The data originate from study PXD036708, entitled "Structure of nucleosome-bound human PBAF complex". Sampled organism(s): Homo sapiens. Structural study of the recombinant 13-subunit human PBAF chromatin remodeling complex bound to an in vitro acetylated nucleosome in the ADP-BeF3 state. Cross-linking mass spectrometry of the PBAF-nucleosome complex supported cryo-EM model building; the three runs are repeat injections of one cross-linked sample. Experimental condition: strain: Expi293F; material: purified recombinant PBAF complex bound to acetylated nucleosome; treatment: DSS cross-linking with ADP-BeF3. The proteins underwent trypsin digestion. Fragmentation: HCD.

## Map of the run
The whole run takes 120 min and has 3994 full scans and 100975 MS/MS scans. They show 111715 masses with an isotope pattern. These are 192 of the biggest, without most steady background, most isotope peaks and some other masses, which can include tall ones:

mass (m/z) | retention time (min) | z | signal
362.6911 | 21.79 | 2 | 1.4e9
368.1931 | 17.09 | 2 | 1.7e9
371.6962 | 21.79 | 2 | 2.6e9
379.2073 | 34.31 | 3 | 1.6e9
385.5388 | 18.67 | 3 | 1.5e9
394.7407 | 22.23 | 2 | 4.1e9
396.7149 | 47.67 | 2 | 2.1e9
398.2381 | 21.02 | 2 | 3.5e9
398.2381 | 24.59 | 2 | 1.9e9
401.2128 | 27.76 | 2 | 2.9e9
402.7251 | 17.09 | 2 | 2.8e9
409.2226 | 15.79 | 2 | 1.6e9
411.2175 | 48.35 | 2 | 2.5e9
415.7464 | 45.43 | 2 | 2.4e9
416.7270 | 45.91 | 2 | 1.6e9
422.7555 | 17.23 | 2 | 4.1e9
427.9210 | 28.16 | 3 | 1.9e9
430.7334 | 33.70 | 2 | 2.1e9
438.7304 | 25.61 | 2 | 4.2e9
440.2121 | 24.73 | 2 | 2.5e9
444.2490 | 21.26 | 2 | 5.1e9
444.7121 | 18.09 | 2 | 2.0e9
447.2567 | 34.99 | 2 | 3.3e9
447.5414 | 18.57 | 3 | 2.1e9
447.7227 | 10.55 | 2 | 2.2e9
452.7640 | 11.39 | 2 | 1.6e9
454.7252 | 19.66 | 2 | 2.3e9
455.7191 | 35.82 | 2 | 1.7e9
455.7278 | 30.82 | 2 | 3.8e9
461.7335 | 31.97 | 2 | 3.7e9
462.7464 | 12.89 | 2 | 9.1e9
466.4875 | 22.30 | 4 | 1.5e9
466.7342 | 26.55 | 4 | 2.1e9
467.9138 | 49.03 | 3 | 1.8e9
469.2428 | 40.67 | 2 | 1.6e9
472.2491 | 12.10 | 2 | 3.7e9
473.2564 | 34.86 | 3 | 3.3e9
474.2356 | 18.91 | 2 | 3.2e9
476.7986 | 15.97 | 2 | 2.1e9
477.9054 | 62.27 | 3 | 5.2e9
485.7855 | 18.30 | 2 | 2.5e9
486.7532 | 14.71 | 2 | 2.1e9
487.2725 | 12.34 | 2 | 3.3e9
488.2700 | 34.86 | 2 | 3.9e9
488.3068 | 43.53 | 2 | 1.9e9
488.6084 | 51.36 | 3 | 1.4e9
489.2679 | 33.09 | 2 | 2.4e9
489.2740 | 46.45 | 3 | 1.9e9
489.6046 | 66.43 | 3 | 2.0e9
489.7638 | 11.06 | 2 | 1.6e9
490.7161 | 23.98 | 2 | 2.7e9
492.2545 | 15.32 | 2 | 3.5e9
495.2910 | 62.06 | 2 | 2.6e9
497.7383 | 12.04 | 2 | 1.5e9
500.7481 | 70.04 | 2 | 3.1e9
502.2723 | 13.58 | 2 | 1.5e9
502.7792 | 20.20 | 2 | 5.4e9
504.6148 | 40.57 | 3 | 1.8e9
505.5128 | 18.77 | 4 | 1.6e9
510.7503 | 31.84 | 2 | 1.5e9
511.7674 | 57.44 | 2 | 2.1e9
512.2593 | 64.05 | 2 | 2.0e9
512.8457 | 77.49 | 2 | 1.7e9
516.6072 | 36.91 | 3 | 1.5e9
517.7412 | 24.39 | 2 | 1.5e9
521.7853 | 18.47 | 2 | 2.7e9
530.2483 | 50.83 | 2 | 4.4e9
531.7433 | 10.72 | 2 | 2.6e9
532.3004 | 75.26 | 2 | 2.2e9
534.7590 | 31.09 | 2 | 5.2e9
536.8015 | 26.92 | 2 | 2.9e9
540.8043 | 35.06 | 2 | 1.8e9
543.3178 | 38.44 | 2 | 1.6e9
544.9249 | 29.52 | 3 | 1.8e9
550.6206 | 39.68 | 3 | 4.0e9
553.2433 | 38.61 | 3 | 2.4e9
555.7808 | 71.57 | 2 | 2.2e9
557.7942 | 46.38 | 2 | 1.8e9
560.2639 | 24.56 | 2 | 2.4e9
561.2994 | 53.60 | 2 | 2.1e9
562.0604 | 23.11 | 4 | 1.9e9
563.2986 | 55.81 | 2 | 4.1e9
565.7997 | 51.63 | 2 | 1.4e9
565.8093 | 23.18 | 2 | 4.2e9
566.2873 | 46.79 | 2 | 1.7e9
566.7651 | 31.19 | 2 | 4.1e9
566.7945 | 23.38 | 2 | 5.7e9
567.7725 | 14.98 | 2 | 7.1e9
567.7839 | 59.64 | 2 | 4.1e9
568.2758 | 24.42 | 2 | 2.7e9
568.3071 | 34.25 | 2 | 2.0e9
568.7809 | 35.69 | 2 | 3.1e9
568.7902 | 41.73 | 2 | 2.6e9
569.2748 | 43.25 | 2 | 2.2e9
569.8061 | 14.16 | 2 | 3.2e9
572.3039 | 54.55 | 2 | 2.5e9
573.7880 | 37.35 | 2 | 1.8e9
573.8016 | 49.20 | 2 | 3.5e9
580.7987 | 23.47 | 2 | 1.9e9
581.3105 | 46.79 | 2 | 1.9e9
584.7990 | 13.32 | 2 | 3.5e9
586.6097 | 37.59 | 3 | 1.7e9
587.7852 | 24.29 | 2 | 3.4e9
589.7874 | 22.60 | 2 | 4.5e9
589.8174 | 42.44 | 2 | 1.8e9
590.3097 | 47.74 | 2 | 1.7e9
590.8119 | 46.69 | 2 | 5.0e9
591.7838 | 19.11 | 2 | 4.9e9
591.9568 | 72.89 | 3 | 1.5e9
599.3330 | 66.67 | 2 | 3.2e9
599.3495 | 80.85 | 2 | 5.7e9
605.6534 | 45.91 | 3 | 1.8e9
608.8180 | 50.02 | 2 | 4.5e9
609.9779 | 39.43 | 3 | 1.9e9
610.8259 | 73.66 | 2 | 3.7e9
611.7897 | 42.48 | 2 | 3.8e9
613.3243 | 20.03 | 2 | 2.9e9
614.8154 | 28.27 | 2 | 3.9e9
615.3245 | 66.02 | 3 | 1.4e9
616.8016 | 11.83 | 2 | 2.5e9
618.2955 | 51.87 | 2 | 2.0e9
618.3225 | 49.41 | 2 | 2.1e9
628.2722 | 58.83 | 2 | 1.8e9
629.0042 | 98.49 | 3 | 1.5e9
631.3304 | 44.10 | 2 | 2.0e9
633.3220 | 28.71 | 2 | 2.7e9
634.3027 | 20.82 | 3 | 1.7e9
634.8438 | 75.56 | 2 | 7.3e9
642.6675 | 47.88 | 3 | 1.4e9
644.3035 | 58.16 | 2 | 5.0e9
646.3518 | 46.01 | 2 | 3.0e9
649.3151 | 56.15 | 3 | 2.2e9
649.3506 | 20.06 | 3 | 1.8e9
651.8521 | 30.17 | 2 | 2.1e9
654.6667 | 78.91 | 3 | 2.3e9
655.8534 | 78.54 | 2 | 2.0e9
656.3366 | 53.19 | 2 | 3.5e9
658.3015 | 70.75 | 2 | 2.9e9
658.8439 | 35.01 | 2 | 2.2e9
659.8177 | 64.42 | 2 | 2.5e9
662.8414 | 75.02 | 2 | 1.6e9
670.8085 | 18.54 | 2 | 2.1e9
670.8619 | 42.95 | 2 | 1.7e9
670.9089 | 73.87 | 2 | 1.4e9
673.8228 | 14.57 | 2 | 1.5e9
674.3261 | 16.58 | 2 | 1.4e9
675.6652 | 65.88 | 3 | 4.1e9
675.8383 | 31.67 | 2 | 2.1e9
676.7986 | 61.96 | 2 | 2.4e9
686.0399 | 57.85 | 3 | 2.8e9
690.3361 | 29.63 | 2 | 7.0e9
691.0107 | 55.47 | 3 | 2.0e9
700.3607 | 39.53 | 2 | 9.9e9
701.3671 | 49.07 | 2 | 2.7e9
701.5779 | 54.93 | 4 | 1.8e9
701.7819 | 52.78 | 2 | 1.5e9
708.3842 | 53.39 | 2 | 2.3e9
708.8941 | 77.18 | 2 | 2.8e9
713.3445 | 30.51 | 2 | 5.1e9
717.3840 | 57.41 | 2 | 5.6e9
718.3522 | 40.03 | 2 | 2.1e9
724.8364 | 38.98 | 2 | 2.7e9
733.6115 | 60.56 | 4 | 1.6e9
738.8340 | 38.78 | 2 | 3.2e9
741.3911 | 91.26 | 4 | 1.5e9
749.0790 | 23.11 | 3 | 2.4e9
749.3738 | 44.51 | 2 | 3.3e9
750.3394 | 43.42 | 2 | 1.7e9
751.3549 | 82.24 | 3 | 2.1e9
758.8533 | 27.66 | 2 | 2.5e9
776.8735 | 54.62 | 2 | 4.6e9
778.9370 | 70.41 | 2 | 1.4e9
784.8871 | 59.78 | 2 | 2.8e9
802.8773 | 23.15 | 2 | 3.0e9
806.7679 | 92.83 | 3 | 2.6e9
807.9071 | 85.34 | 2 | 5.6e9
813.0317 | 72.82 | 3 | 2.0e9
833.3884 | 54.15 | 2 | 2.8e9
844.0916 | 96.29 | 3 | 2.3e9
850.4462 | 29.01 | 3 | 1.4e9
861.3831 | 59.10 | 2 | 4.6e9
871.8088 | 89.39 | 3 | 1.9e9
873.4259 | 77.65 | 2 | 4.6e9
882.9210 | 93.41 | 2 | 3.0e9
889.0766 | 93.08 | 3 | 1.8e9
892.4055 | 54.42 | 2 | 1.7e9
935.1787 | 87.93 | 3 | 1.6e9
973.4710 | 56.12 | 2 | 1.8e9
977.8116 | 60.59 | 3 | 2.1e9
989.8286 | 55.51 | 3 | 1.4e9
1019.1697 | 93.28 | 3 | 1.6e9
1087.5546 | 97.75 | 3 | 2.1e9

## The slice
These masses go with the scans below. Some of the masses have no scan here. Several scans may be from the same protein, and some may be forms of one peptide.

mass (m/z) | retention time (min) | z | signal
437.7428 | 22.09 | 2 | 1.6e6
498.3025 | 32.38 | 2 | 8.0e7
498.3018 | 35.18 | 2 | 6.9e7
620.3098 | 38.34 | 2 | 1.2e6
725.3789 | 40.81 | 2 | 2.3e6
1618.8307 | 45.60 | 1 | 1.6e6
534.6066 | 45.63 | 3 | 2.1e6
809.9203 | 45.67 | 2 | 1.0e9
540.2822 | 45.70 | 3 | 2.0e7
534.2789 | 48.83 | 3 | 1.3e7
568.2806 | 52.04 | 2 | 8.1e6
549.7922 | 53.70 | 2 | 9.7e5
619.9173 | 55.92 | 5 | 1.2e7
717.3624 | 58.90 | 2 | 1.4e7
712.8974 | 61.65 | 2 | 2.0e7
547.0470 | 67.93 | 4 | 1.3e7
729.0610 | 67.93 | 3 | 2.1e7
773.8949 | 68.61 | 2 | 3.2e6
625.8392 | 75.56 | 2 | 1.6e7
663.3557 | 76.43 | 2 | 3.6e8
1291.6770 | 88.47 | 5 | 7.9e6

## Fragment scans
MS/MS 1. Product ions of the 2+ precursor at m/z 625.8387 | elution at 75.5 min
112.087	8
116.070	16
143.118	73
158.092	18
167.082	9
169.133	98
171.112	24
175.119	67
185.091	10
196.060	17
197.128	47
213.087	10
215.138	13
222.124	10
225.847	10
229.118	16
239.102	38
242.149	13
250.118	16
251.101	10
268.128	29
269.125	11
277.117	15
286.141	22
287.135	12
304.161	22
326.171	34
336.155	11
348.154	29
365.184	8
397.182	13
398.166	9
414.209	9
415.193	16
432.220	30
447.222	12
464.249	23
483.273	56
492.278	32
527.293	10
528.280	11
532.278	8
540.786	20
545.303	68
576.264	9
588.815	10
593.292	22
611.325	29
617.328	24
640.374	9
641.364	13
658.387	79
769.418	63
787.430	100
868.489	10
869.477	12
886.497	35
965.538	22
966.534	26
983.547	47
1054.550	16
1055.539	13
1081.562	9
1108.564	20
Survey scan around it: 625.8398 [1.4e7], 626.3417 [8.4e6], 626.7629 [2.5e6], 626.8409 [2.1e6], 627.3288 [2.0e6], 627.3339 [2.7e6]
Fragment ions:
- 112.087: immonium R-17
- 143.118: a2
- 158.092: y1-17
- 169.133: internal PV-28
- 171.112: b2
- 175.119: y1
- 197.128: internal PV
- 229.118: internal VE
- 242.149: internal LQ
- 250.118: b3-18
- 268.128: b3
- 287.135: y2-17
- 304.161: y2
- 326.171: internal PVE
- 365.184: b4
- 414.209: y3-18
- 415.193: y3-17
- 432.220: y3
- 464.249: b5
- 483.273: y8-18(2+)
- 492.278: y8(2+)
- 527.293: y4-18
- 528.280: y4-17
- 532.278: y9-17(2+)
- 540.786: y9(2+)
- 545.303: y4
- 588.815: y10-17(2+)
- 593.292: b6
- 617.328: precursor-17(2+)
- 640.374: y5-18
- 641.364: y5-17
- 658.387: y5
- 769.418: y6-18
- 787.430: y6
- 868.489: y7-18
- 869.477: y7-17
- 886.497: y7
- 965.538: y8-18
- 966.534: y8-18 isotope
- 983.547: y8
Suggested sequence: GLD[-18.0106]PVEILQER (good)

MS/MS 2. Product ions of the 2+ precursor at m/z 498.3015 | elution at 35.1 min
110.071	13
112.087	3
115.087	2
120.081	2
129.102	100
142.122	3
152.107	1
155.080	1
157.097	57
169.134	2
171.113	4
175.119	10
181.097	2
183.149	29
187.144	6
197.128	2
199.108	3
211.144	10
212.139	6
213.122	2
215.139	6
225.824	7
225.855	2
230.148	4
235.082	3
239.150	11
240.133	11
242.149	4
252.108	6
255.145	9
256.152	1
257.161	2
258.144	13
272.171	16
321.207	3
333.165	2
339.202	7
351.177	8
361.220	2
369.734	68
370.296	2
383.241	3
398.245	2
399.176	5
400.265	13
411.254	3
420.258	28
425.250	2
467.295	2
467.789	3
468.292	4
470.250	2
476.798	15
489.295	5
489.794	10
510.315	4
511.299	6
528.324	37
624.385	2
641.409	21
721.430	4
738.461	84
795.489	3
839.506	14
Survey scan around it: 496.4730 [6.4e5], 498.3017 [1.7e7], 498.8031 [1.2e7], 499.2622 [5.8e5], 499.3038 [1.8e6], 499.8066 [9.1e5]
Fragment ions:
- 112.087: immonium R-17
- 129.102: a1
- 157.097: b1
- 171.113: internal TP-28
- 175.119: y1
- 181.097: internal TP-18
- 183.149: internal PI-28
- 199.108: internal TP
- 211.144: internal PI
- 230.148: a2
- 240.133: b2-18
- 242.149: internal IQ
- 255.145: y2-17
- 256.152: y4-17(2+)
- 257.161: internal QK
- 258.144: b2
- 272.171: y2
- 321.207: y5(2+)
- 339.202: internal PIQ
- 361.220: y6-17(2+)
- 369.734: y6(2+)
- 383.241: y3-17
- 400.265: y3
- 420.258: y7(2+)
- 467.295: internal PIQK
- 489.295: precursor-18(2+)
- 489.794: precursor-17(2+)
- 510.315: y4-18
- 511.299: y4-17
- 528.324: y4
- 624.385: y5-17
- 641.409: y5
- 721.430: y6-17
- 738.461: y6
- 839.506: y7
Suggested sequence: [+43.0058]-ITPIQKPR (good)

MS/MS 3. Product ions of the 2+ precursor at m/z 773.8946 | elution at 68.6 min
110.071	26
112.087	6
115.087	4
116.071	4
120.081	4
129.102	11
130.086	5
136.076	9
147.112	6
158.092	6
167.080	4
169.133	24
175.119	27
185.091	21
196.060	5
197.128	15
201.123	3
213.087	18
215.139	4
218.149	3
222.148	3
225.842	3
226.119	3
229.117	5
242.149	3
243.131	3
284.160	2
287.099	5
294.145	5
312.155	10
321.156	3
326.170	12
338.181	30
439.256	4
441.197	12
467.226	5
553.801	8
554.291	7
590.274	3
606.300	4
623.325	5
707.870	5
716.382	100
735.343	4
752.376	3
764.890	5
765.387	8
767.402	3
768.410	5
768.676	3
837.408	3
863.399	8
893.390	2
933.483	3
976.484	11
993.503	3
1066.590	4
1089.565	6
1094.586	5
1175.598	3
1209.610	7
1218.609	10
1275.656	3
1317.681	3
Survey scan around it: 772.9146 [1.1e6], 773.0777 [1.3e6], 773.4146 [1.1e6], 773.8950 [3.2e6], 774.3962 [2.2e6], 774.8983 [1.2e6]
Fragment ions:
- 112.087: immonium R-17
- 136.076: immonium Y
- 158.092: y1-17
- 169.133: internal PV-28
- 175.119: y1
- 185.091: a2
- 197.128: internal PV
- 201.123: internal VE-28
- 213.087: b2
- 229.117: internal VE
- 242.149: internal LQ
- 284.160: a3
- 294.145: b3-18
- 312.155: b3
- 321.156: y2-17
- 326.170: internal PVE
- 338.181: y2
- 439.256: internal PVEI
- 441.197: b4
- 467.226: y3
- 553.801: y8(2+)
- 606.300: y4-17
- 623.325: y4
- 707.870: y11-17(2+)
- 716.382: y11(2+)
- 735.343: y5-17
- 764.890: precursor-18(2+)
- 765.387: precursor-17(2+)
- 863.399: y6-17
- 976.484: y7-17
- 993.503: y7
- 1089.565: y8-17
- 1209.610: b10
- 1218.609: y9-17
- 1317.681: y10-17
Suggested sequence: DPVEILQEREYR (firm)

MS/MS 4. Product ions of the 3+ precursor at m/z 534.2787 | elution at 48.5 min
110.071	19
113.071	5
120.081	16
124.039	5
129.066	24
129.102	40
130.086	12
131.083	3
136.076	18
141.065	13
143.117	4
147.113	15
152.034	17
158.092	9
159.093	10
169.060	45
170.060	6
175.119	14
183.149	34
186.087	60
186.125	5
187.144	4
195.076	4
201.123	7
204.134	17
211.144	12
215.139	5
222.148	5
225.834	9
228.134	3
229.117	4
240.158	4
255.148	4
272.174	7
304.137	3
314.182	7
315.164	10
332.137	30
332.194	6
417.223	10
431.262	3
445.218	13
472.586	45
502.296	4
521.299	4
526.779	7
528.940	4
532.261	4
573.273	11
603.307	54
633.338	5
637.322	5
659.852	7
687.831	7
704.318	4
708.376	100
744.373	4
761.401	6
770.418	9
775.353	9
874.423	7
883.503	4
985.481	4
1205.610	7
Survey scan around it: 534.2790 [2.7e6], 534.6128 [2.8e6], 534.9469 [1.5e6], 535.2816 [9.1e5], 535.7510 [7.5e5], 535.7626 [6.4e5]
Fragment ions:
- 110.071: immonium H
- 129.102: y1-18
- 130.086: y1-17
- 147.113: y1
- 158.092: a2
- 169.060: b2-17
- 183.149: internal PL-28
- 186.087: b2
- 186.125: y2-18
- 195.076: internal PD[-18.0106]
- 204.134: y2
- 211.144: internal PL
- 228.134: internal VQ
- 255.148: a3
- 314.182: y3-18
- 315.164: y3-17
- 332.137: internal PD[-18.0106]H
- 332.194: y3
- 431.262: y4
- 445.218: internal LPD[-18.0106]H
- 472.586: y13(3+)
- 502.296: y5
- 573.273: internal PD[-18.0106]HLQ
- 603.307: y11(2+)
- 633.338: y6
- 659.852: y12(2+)
- 704.318: internal PD[-18.0106]HLQM
- 708.376: y13(2+)
- 744.373: y7-17
- 761.401: y7
- 1205.610: y11
Suggested sequence: GQPLPD[-18.0106]HLQMAVQGK (good)

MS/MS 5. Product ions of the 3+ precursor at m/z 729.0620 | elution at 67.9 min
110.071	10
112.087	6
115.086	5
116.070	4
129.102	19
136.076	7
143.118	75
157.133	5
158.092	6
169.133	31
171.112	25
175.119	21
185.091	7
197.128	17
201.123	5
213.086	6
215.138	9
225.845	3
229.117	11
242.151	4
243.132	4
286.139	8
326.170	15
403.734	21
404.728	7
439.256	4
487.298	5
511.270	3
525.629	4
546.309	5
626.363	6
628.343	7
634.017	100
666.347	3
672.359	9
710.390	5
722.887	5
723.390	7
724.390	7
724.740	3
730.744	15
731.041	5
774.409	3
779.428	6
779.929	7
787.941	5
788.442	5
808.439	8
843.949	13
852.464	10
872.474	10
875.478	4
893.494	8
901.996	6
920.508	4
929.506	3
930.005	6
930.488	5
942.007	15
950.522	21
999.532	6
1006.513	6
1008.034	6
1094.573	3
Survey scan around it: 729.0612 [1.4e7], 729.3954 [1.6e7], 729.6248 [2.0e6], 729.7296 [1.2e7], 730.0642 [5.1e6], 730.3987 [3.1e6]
Relative to scan 1, the neutral mass is about 934.50 Da heavier. Shared peaks include that scan's b2 and y1. Moved by the same mass, divided by the ion's charge: that scan's y9(2+) to 1008.034 (y16(2+) here).
Fragment ions:
- 112.087: immonium R-17
- 136.076: immonium Y
- 143.118: a2
- 158.092: y1-17
- 169.133: internal PV-28
- 171.112: b2
- 175.119: y1
- 185.091: internal DP-28
- 197.128: internal PV
- 201.123: internal LD-28
- 213.086: internal DP
- 215.138: internal EI-28
- 229.117: internal LD
- 242.151: internal LQ
- 243.132: internal EI
- 286.139: b3
- 326.170: internal LDP
- 403.734: y6(2+)
- 439.256: internal PVEI
- 487.298: y4
- 546.309: y8(2+)
- 634.017: y15(3+)
- 666.347: y10-17(2+)
- 672.359: y16(3+)
- 722.887: y11-17(2+)
- 723.390: precursor-17(3+)
- 724.390: b7
- 779.428: y12-17(2+)
- 779.929: y12-17(2+) isotope
- 787.941: y12(2+)
- 788.442: y12(2+) isotope
- 843.949: y13-17(2+)
- 852.464: y13(2+)
- 901.996: y14(2+)
- 942.007: y15-17(2+)
- 950.522: y15(2+)
- 999.532: y16-17(2+)
- 1008.034: y16(2+)
- 1094.573: b10
Suggested sequence: GLDPVEILQEREYRLQAR (firm)

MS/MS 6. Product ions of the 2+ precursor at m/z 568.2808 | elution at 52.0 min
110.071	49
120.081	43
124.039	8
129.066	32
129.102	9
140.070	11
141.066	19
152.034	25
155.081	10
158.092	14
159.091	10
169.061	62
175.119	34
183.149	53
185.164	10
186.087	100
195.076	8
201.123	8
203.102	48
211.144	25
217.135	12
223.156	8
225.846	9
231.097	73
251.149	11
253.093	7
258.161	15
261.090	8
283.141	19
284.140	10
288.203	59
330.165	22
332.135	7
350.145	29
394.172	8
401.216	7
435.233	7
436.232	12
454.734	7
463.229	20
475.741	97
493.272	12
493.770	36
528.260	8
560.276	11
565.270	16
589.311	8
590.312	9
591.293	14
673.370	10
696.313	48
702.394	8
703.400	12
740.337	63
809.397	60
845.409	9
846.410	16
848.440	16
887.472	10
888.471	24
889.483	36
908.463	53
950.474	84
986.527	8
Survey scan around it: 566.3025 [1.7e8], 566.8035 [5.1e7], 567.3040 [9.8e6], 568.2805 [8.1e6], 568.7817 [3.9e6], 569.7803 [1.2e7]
Against scan 4, this peptide measures about 465.27 Da lighter. Recurring here: that scan's b2. Shifted by that mass, divided by the ion's charge: scan 4's y11 to 740.337 (y6 here), y13(2+) to 475.741 (y8(2+) here).
Fragment ions:
- 110.071: immonium H
- 158.092: a2
- 169.061: b2-17
- 186.087: b2
- 261.090: y2-17
- 283.141: b3
- 350.145: internal PDH
- 463.229: internal LPDH
- 475.741: y8(2+)
- 493.272: b5
- 528.260: y4
- 673.370: internal PLPDHL
- 740.337: y6
- 950.474: y8
Suggested sequence: GQPLPDHLQM (firm)

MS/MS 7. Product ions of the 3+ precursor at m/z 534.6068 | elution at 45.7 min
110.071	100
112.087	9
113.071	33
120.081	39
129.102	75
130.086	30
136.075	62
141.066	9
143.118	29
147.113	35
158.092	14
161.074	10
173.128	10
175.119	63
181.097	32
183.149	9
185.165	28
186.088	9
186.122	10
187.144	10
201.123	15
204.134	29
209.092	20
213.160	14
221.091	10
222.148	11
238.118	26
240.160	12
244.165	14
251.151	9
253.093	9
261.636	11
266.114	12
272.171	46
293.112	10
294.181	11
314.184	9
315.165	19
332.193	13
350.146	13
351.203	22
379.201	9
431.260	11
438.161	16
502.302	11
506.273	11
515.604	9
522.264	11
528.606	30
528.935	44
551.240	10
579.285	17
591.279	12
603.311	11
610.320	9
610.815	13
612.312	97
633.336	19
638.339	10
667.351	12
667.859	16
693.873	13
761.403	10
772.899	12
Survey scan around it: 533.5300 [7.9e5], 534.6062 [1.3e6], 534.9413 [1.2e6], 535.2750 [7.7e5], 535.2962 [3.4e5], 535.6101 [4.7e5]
Against scan 4, the neutral mass is about 0.98 Da heavier. Shared peaks include scan 4's y1, y2, y3, y4, y5, y6 and y7.
Fragment ions:
- 110.071: immonium H
- 129.102: y1-18
- 130.086: y1-17
- 141.066: a2
- 147.113: y1
- 158.092: internal QG-28
- 181.097: internal Q[-17.0265]P-28
- 186.088: internal QG
- 186.122: y2-18
- 204.134: y2
- 209.092: internal Q[-17.0265]P
- 238.118: a3
- 251.151: internal HL
- 253.093: internal DH
- 266.114: b3
- 314.184: y3-18
- 315.165: y3-17
- 332.193: y3
- 350.146: internal PDH
- 351.203: a4
- 379.201: b4
- 431.260: y4
- 502.302: y5
- 506.273: y9(2+)
- 515.604: y14(3+)
- 528.606: precursor-18(3+)
- 528.935: precursor-17(3+)
- 591.279: b6
- 603.311: y11-18(2+)
- 612.312: y11(2+)
- 633.336: y6
- 761.403: y7
- 772.899: y14(2+)
Suggested sequence: GQ[-17.0265]PLPDHLQMAVQGK (tentative)

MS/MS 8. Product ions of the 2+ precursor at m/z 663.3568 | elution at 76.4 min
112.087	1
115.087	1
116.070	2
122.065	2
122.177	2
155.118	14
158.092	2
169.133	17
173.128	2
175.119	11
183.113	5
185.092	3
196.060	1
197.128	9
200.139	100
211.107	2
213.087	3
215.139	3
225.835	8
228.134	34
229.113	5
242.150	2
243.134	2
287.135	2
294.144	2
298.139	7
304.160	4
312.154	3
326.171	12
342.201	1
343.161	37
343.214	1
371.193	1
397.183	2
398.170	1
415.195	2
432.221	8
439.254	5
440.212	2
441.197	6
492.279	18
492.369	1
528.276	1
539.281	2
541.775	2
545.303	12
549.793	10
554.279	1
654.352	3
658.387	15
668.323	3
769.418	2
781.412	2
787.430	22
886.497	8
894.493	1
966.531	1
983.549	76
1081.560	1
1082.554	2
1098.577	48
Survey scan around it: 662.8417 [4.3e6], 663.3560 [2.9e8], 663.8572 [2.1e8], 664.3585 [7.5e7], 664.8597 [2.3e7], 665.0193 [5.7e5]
Relative to scan 1, the neutral mass is about 75.04 Da heavier. The peaks in common include scan 1's y2, y3, y4, y5, y6, y7, y8 and y8(2+). Shifted by that mass: that scan's b3 to 343.161, b4 to 440.212, b5 to 539.281, b6 to 668.323.
Fragment ions:
- 112.087: immonium R-17
- 158.092: y1-17
- 169.133: internal PV-28
- 175.119: y1
- 185.092: internal DP-28
- 197.128: internal PV
- 200.139: a2
- 213.087: internal DP
- 215.139: internal EI-28
- 228.134: b2
- 242.150: internal LQ
- 243.134: internal EI
- 287.135: y2-17
- 304.160: y2
- 312.154: internal DPV
- 326.171: internal LDP
- 342.201: internal VEI
- 343.161: b3
- 371.193: internal LQE
- 415.195: y3-17
- 432.221: y3
- 439.254: internal PVEI
- 440.212: b4
- 441.197: internal DPVE
- 492.279: y8(2+)
- 528.276: y4-17
- 539.281: b5
- 545.303: y4
- 549.793: y9(2+)
- 654.352: precursor-18(2+)
- 658.387: y5
- 668.323: b6
- 769.418: y6-18
- 781.412: b7
- 787.430: y6
- 886.497: y7
- 894.493: b8
- 966.531: y8-17
- 983.549: y8
- 1081.560: y9-17
- 1082.554: y9-17 isotope
- 1098.577: y9
Suggested sequence: [+57.0215]-GLDPVEILQER (fair)

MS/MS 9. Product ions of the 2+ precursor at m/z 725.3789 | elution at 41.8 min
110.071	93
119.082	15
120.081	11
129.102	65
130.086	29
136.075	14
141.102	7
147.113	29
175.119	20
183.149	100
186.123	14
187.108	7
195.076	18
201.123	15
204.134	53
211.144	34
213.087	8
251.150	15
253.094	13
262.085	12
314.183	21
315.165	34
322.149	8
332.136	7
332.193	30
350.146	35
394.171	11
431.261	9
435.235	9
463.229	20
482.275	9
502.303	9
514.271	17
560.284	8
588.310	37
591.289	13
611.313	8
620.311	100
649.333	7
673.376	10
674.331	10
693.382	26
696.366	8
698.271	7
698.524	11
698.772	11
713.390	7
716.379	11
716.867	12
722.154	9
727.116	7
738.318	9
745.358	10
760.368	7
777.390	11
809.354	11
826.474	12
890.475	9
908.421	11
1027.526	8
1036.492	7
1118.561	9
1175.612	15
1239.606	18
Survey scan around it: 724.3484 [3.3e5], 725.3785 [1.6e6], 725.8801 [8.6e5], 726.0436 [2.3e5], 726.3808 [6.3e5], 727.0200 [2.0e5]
Relative to scan 4, the neutral mass is about 151.07 Da lighter. The peaks in common include scan 4's y1, y2, y3, y4 and y5.
Fragment ions:
- 110.071: immonium H
- 129.102: y1-18
- 130.086: y1-17
- 147.113: y1
- 183.149: a2
- 186.123: y2-18
- 187.108: y2-17
- 204.134: y2
- 211.144: b2
- 213.087: internal PD
- 251.150: internal HL
- 253.094: internal DH
- 314.183: y3-18
- 315.165: y3-17
- 332.193: y3
- 350.146: internal PDH
- 431.261: y4
- 463.229: internal LPDH
- 482.275: y9-64(2+)
- 502.303: y5
- 514.271: y9(2+)
- 560.284: b5
- 588.310: y11-64(2+)
- 591.289: internal PDHLQ
- 620.311: y11(2+)
- 649.333: y6
- 693.382: precursor-64(2+)
- 713.390: y7-64
- 716.379: precursor-18(2+)
- 716.867: precursor-17(2+)
- 760.368: y7-17
- 777.390: y7
- 826.474: y8-64
- 890.475: y8
- 1027.526: y9
- 1118.561: b10
- 1175.612: y11-64
- 1239.606: y11
Suggested sequence: PLPDHLQM[+15.9949]AVQGK (firm)

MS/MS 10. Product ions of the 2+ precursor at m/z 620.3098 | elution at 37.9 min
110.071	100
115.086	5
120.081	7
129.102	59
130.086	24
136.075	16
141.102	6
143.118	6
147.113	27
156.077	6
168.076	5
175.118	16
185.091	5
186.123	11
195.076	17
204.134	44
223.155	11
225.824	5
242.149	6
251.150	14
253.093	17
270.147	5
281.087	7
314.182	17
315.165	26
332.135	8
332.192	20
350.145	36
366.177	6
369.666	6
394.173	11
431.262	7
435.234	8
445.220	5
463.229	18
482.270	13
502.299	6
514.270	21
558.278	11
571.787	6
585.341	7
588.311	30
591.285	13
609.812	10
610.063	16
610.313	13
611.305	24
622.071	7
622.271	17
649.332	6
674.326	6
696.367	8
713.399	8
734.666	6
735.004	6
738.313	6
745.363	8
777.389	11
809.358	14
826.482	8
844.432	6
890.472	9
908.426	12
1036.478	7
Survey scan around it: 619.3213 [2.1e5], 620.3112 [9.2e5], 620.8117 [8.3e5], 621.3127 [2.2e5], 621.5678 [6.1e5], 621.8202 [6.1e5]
Against scan 9, the neutral mass is about 210.14 Da lighter. Shared peaks include that scan's y2, y3, y4, y5, y6, y7, y8 and y9(2+). Shifted by that mass: that scan's b5 to 350.145 (b3 here), b10 to 908.426 (b8 here).
Fragment ions:
- 110.071: immonium H
- 129.102: y1-18
- 130.086: y1-17
- 147.113: y1
- 185.091: a2
- 186.123: y2-18
- 195.076: b2-18
- 204.134: y2
- 223.155: internal HL-28
- 242.149: internal LQ
- 251.150: internal HL
- 253.093: internal DH
- 314.182: y3-18
- 315.165: y3-17
- 332.135: b3-18
- 332.192: y3
- 350.145: b3
- 366.177: internal DHL
- 369.666: b6(2+)
- 431.262: y4
- 435.234: a4
- 445.220: b4-18
- 463.229: b4
- 482.270: y9-64(2+)
- 502.299: y5
- 514.270: y9(2+)
- 571.787: y10(2+)
- 588.311: precursor-64(2+)
- 591.285: b5
- 611.305: precursor-18(2+)
- 649.332: y6
- 674.326: b6-64
- 745.363: b7-64
- 777.389: y7
- 809.358: b7
- 844.432: b8-64
- 890.472: y8
- 908.426: b8
- 1036.478: b9
Suggested sequence: PDHLQM[+15.9949]AVQGK (firm)

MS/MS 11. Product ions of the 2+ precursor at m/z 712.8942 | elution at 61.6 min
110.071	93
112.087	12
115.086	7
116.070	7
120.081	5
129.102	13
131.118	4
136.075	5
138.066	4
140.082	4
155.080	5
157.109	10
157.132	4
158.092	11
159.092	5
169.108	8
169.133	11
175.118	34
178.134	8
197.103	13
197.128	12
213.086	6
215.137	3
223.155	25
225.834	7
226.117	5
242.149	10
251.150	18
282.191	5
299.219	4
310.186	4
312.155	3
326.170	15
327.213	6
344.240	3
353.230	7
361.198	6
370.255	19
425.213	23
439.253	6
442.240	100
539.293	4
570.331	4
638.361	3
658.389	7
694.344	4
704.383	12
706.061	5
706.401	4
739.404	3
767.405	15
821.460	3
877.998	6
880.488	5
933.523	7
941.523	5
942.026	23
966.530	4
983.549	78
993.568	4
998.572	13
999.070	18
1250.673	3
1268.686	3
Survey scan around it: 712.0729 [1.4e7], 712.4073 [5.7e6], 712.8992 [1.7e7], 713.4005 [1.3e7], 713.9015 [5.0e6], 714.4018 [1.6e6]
Relative to scan 1, the neutral mass is about 174.11 Da heavier. Shared peaks include that scan's y1, y5 and y8. Shifted by that mass: that scan's b3 to 442.240 (b4 here), b4 to 539.293 (b5 here), b5 to 638.361 (b6 here), b6 to 767.405 (b7 here).
Fragment ions:
- 112.087: immonium R-17
- 157.109: y1-18
- 158.092: y1-17
- 169.133: internal PV-28
- 175.118: y1
- 197.103: b2-17
- 197.128: internal PV
- 213.086: internal DP
- 242.149: internal LQ
- 299.219: a3
- 310.186: b3-17
- 312.155: internal DPV
- 326.170: internal LDP
- 327.213: b3
- 425.213: b4-17
- 439.253: internal PVEI
- 442.240: b4
- 539.293: b5
- 638.361: b6
- 658.389: y5
- 704.383: precursor-17(2+)
- 739.404: a7
- 767.405: b7
- 880.488: b8
- 966.530: y8-17
- 983.549: y8
- 993.568: b9
- 1250.673: b11
- 1268.686: y11
Suggested sequence: RGLDPVEILQER (firm)

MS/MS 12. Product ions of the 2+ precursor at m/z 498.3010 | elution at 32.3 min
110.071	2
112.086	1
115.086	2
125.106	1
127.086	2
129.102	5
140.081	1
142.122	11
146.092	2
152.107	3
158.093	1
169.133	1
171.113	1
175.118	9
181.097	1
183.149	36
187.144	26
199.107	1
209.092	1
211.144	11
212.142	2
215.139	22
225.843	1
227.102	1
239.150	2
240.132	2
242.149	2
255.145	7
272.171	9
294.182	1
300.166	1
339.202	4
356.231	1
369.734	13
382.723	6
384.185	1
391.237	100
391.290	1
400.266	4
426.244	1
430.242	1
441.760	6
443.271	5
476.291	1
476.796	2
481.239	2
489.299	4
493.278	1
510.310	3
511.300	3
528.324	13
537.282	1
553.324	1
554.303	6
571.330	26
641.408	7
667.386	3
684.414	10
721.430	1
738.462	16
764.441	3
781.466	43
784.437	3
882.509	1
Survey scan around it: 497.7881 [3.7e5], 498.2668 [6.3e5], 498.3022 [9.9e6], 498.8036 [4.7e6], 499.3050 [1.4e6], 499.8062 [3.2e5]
Fragment ions:
- 112.086: immonium R-17
- 158.093: y1-17
- 171.113: internal TP-28
- 175.118: y1
- 181.097: internal TP-18
- 183.149: internal PI-28
- 187.144: a2
- 199.107: internal TP
- 211.144: internal PI
- 215.139: b2
- 242.149: internal IQ
- 255.145: y2-17
- 272.171: y2
- 294.182: b3-18
- 300.166: internal QK[+43.0058]
- 339.202: internal PIQ
- 382.723: y6-17(2+)
- 391.237: y6(2+)
- 426.244: y3-17
- 441.760: y7(2+)
- 443.271: y3
- 489.299: precursor-18(2+)
- 554.303: y4-17
- 571.330: y4
- 667.386: y5-17
- 684.414: y5
- 764.441: y6-17
- 781.466: y6
- 882.509: y7
Suggested sequence: ITPIQK[+43.0058]PR (good)

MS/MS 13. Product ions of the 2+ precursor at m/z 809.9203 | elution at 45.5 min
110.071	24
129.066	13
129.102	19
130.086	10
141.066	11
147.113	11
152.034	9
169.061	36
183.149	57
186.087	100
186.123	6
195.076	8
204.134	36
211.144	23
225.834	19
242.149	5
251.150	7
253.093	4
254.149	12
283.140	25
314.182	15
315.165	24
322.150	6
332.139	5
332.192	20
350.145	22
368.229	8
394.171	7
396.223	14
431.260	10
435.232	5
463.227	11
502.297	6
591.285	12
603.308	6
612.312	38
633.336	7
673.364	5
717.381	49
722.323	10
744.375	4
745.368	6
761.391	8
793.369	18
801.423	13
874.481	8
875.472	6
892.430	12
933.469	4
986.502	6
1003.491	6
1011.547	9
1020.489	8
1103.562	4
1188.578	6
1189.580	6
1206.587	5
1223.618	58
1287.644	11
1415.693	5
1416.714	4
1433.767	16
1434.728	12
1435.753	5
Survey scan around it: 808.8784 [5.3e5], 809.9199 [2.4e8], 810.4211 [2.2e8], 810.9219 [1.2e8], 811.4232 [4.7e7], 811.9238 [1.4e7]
Compared with scan 4, this peptide measures about 18.01 Da heavier. Shared peaks include that scan's b2, y1, y2, y3, y4, y5, y6 and y7. Shifted by that mass, divided by the ion's charge: that scan's y11 to 1223.618, y11(2+) to 612.312, y13(2+) to 717.381.
Fragment ions:
- 110.071: immonium H
- 129.102: y1-18
- 130.086: y1-17
- 147.113: y1
- 169.061: b2-17
- 183.149: internal PL-28
- 186.087: b2
- 186.123: y2-18
- 204.134: y2
- 211.144: internal PL
- 242.149: internal LQ
- 251.150: internal HL
- 253.093: internal DH
- 283.140: b3
- 314.182: y3-18
- 315.165: y3-17
- 332.192: y3
- 350.145: internal PDH
- 368.229: a4
- 396.223: b4
- 431.260: y4
- 463.227: internal LPDH
- 502.297: y5
- 591.285: internal PDHLQ
- 603.308: y11-18(2+)
- 612.312: y11(2+)
- 633.336: y6
- 673.364: internal PLPDHL
- 717.381: y13(2+)
- 722.323: internal PDHLQM
- 744.375: y7-17
- 745.368: b7
- 761.391: y7
- 874.481: y8
- 986.502: b9
- 1011.547: y9
- 1188.578: b11
- 1189.580: b11 isotope
- 1206.587: y11-17
- 1223.618: y11
- 1287.644: b12
- 1415.693: b13
- 1416.714: y13-17
- 1433.767: y13
Suggested sequence: GQPLPDHLQMAVQGK (firm)

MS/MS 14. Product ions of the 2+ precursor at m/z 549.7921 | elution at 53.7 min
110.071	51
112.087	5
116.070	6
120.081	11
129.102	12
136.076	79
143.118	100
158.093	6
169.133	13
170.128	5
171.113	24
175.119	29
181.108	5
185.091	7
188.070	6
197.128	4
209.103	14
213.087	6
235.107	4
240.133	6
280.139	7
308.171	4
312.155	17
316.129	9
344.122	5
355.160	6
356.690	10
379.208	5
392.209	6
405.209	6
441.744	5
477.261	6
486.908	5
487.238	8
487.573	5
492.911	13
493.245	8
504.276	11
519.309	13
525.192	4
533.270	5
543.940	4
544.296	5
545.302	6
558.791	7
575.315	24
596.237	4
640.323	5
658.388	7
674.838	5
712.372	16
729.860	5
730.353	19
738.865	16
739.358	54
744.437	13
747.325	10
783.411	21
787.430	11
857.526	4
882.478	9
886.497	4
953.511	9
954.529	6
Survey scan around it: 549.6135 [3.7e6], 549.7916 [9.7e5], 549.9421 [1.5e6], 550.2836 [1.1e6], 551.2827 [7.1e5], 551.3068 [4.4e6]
Against scan 11, the neutral mass is about 326.20 Da lighter. Recurring here: that scan's y1 and y5. Shifted by that mass: scan 11's b5 to 213.087 (b2 here), b6 to 312.155 (b3 here).
Fragment ions:
- 112.087: immonium R-17
- 158.093: y1-17
- 175.119: y1
- 185.091: a2
- 213.087: b2
- 312.155: b3
- 545.302: y4
- 658.388: y5
- 787.430: y6
- 886.497: y7
Suggested sequence: DPVEILQER (fair)

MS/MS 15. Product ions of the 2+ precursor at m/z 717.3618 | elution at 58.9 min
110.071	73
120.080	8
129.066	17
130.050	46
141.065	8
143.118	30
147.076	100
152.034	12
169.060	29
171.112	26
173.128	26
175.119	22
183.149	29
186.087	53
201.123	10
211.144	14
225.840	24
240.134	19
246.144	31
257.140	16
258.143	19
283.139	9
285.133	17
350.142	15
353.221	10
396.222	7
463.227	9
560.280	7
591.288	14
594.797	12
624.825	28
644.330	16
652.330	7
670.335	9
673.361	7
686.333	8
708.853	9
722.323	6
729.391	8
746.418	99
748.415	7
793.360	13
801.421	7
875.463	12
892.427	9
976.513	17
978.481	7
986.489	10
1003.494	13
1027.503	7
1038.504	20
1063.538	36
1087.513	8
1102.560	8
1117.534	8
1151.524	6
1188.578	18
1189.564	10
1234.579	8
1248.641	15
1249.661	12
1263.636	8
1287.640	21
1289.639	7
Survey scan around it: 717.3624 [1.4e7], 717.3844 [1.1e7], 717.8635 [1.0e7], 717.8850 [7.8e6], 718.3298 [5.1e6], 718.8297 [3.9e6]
Compared with scan 13, the neutral mass is about 185.12 Da lighter. Recurring here: that scan's b2, b3, b4, b9, b11 and b12. Moved by the same mass, divided by the ion's charge: scan 13's y3 to 147.076 (y1 here), y4 to 246.144 (y2 here), y11 to 1038.504 (y9 here), y13 to 1248.641 (y11 here), y13(2+) to 624.825 (y11(2+) here).
Fragment ions:
- 110.071: immonium H
- 129.066: y1-18
- 130.050: y1-17
- 143.118: internal AV-28
- 147.076: y1
- 169.060: b2-17
- 171.112: internal AV
- 183.149: internal PL-28
- 186.087: b2
- 211.144: internal PL
- 246.144: y2
- 283.139: b3
- 350.142: internal PDH
- 396.222: b4
- 463.227: internal LPDH
- 560.280: internal PLPDH
- 591.288: b6-17
- 594.797: b11(2+)
- 624.825: y11(2+)
- 644.330: b12(2+)
- 673.361: internal PLPDHL
- 708.853: precursor-17(2+)
- 722.323: internal PDHLQM
- 986.489: b9
- 1038.504: y9
- 1117.534: b10
- 1188.578: b11
- 1248.641: y11
- 1287.640: b12
Suggested sequence: GQPLPDHLQMAVQ (firm)

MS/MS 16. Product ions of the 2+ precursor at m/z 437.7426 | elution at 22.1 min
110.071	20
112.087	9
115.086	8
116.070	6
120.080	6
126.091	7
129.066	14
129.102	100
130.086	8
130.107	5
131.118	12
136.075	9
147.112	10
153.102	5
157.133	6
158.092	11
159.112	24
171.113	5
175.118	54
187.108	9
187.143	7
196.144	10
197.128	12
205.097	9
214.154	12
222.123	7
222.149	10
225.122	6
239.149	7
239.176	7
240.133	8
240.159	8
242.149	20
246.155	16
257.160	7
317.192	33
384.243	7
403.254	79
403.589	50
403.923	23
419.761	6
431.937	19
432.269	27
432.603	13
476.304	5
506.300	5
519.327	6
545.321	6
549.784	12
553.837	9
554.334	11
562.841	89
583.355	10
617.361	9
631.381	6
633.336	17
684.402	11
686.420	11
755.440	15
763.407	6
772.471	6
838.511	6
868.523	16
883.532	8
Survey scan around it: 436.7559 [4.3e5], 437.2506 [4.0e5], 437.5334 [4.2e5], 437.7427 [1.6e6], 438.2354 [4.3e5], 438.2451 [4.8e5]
Fragment ions: no assignments
Suggested sequence: no peptide assigned

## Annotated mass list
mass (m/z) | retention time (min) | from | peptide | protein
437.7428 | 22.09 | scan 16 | not assigned | -
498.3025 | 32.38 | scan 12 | ITPIQK[+43.0058]PR | SMARCA4
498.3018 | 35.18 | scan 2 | [+43.0058]-ITPIQKPR | SMARCA4
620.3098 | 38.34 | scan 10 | PDHLQM[+15.9949]AVQGK | SMARCA4
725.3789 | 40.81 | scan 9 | PLPDHLQM[+15.9949]AVQGK | SMARCA4
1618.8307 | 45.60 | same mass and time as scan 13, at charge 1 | GQPLPDHLQMAVQGK | SMARCA4
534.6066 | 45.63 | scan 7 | GQ[-17.0265]PLPDHLQMAVQGK (uncertain) | SMARCA4, if the peptide is right
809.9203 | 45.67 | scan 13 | GQPLPDHLQMAVQGK | SMARCA4
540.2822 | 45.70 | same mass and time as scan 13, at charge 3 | GQPLPDHLQMAVQGK | SMARCA4
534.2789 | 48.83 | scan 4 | GQPLPD[-18.0106]HLQMAVQGK | SMARCA4
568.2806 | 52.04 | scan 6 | GQPLPDHLQM | SMARCA4
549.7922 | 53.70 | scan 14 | DPVEILQER (uncertain) | SMARCA4 (or a close relative), if the peptide is right
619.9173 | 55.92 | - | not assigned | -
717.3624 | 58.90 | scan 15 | GQPLPDHLQMAVQ | SMARCA4
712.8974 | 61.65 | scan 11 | RGLDPVEILQER | SMARCA4
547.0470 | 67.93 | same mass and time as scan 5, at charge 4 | GLDPVEILQEREYRLQAR | SMARCA4 (or a close relative)
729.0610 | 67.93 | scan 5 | GLDPVEILQEREYRLQAR | SMARCA4 (or a close relative)
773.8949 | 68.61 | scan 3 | DPVEILQEREYR | SMARCA4 (or a close relative)
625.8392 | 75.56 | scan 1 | GLD[-18.0106]PVEILQER | SMARCA4 (or a close relative)
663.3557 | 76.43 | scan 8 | [+57.0215]-GLDPVEILQER (uncertain) | SMARCA4 (or a close relative), if the peptide is right
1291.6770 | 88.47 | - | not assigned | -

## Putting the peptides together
- Scans 1, 2, 3, 4, 5, 6, 9, 10, 11, 12, 13 and 15: 10 peptides of SWI/SNF-related matrix-associated actin-dependent regulator of chromatin subfamily A member 4 (SMARCA4, P51532). These scans cover residues 193-207 and 352-377 of its 1647 residues. 3 of the peptides could also come from a close relative. Scans 7, 8 and 14 may belong here too.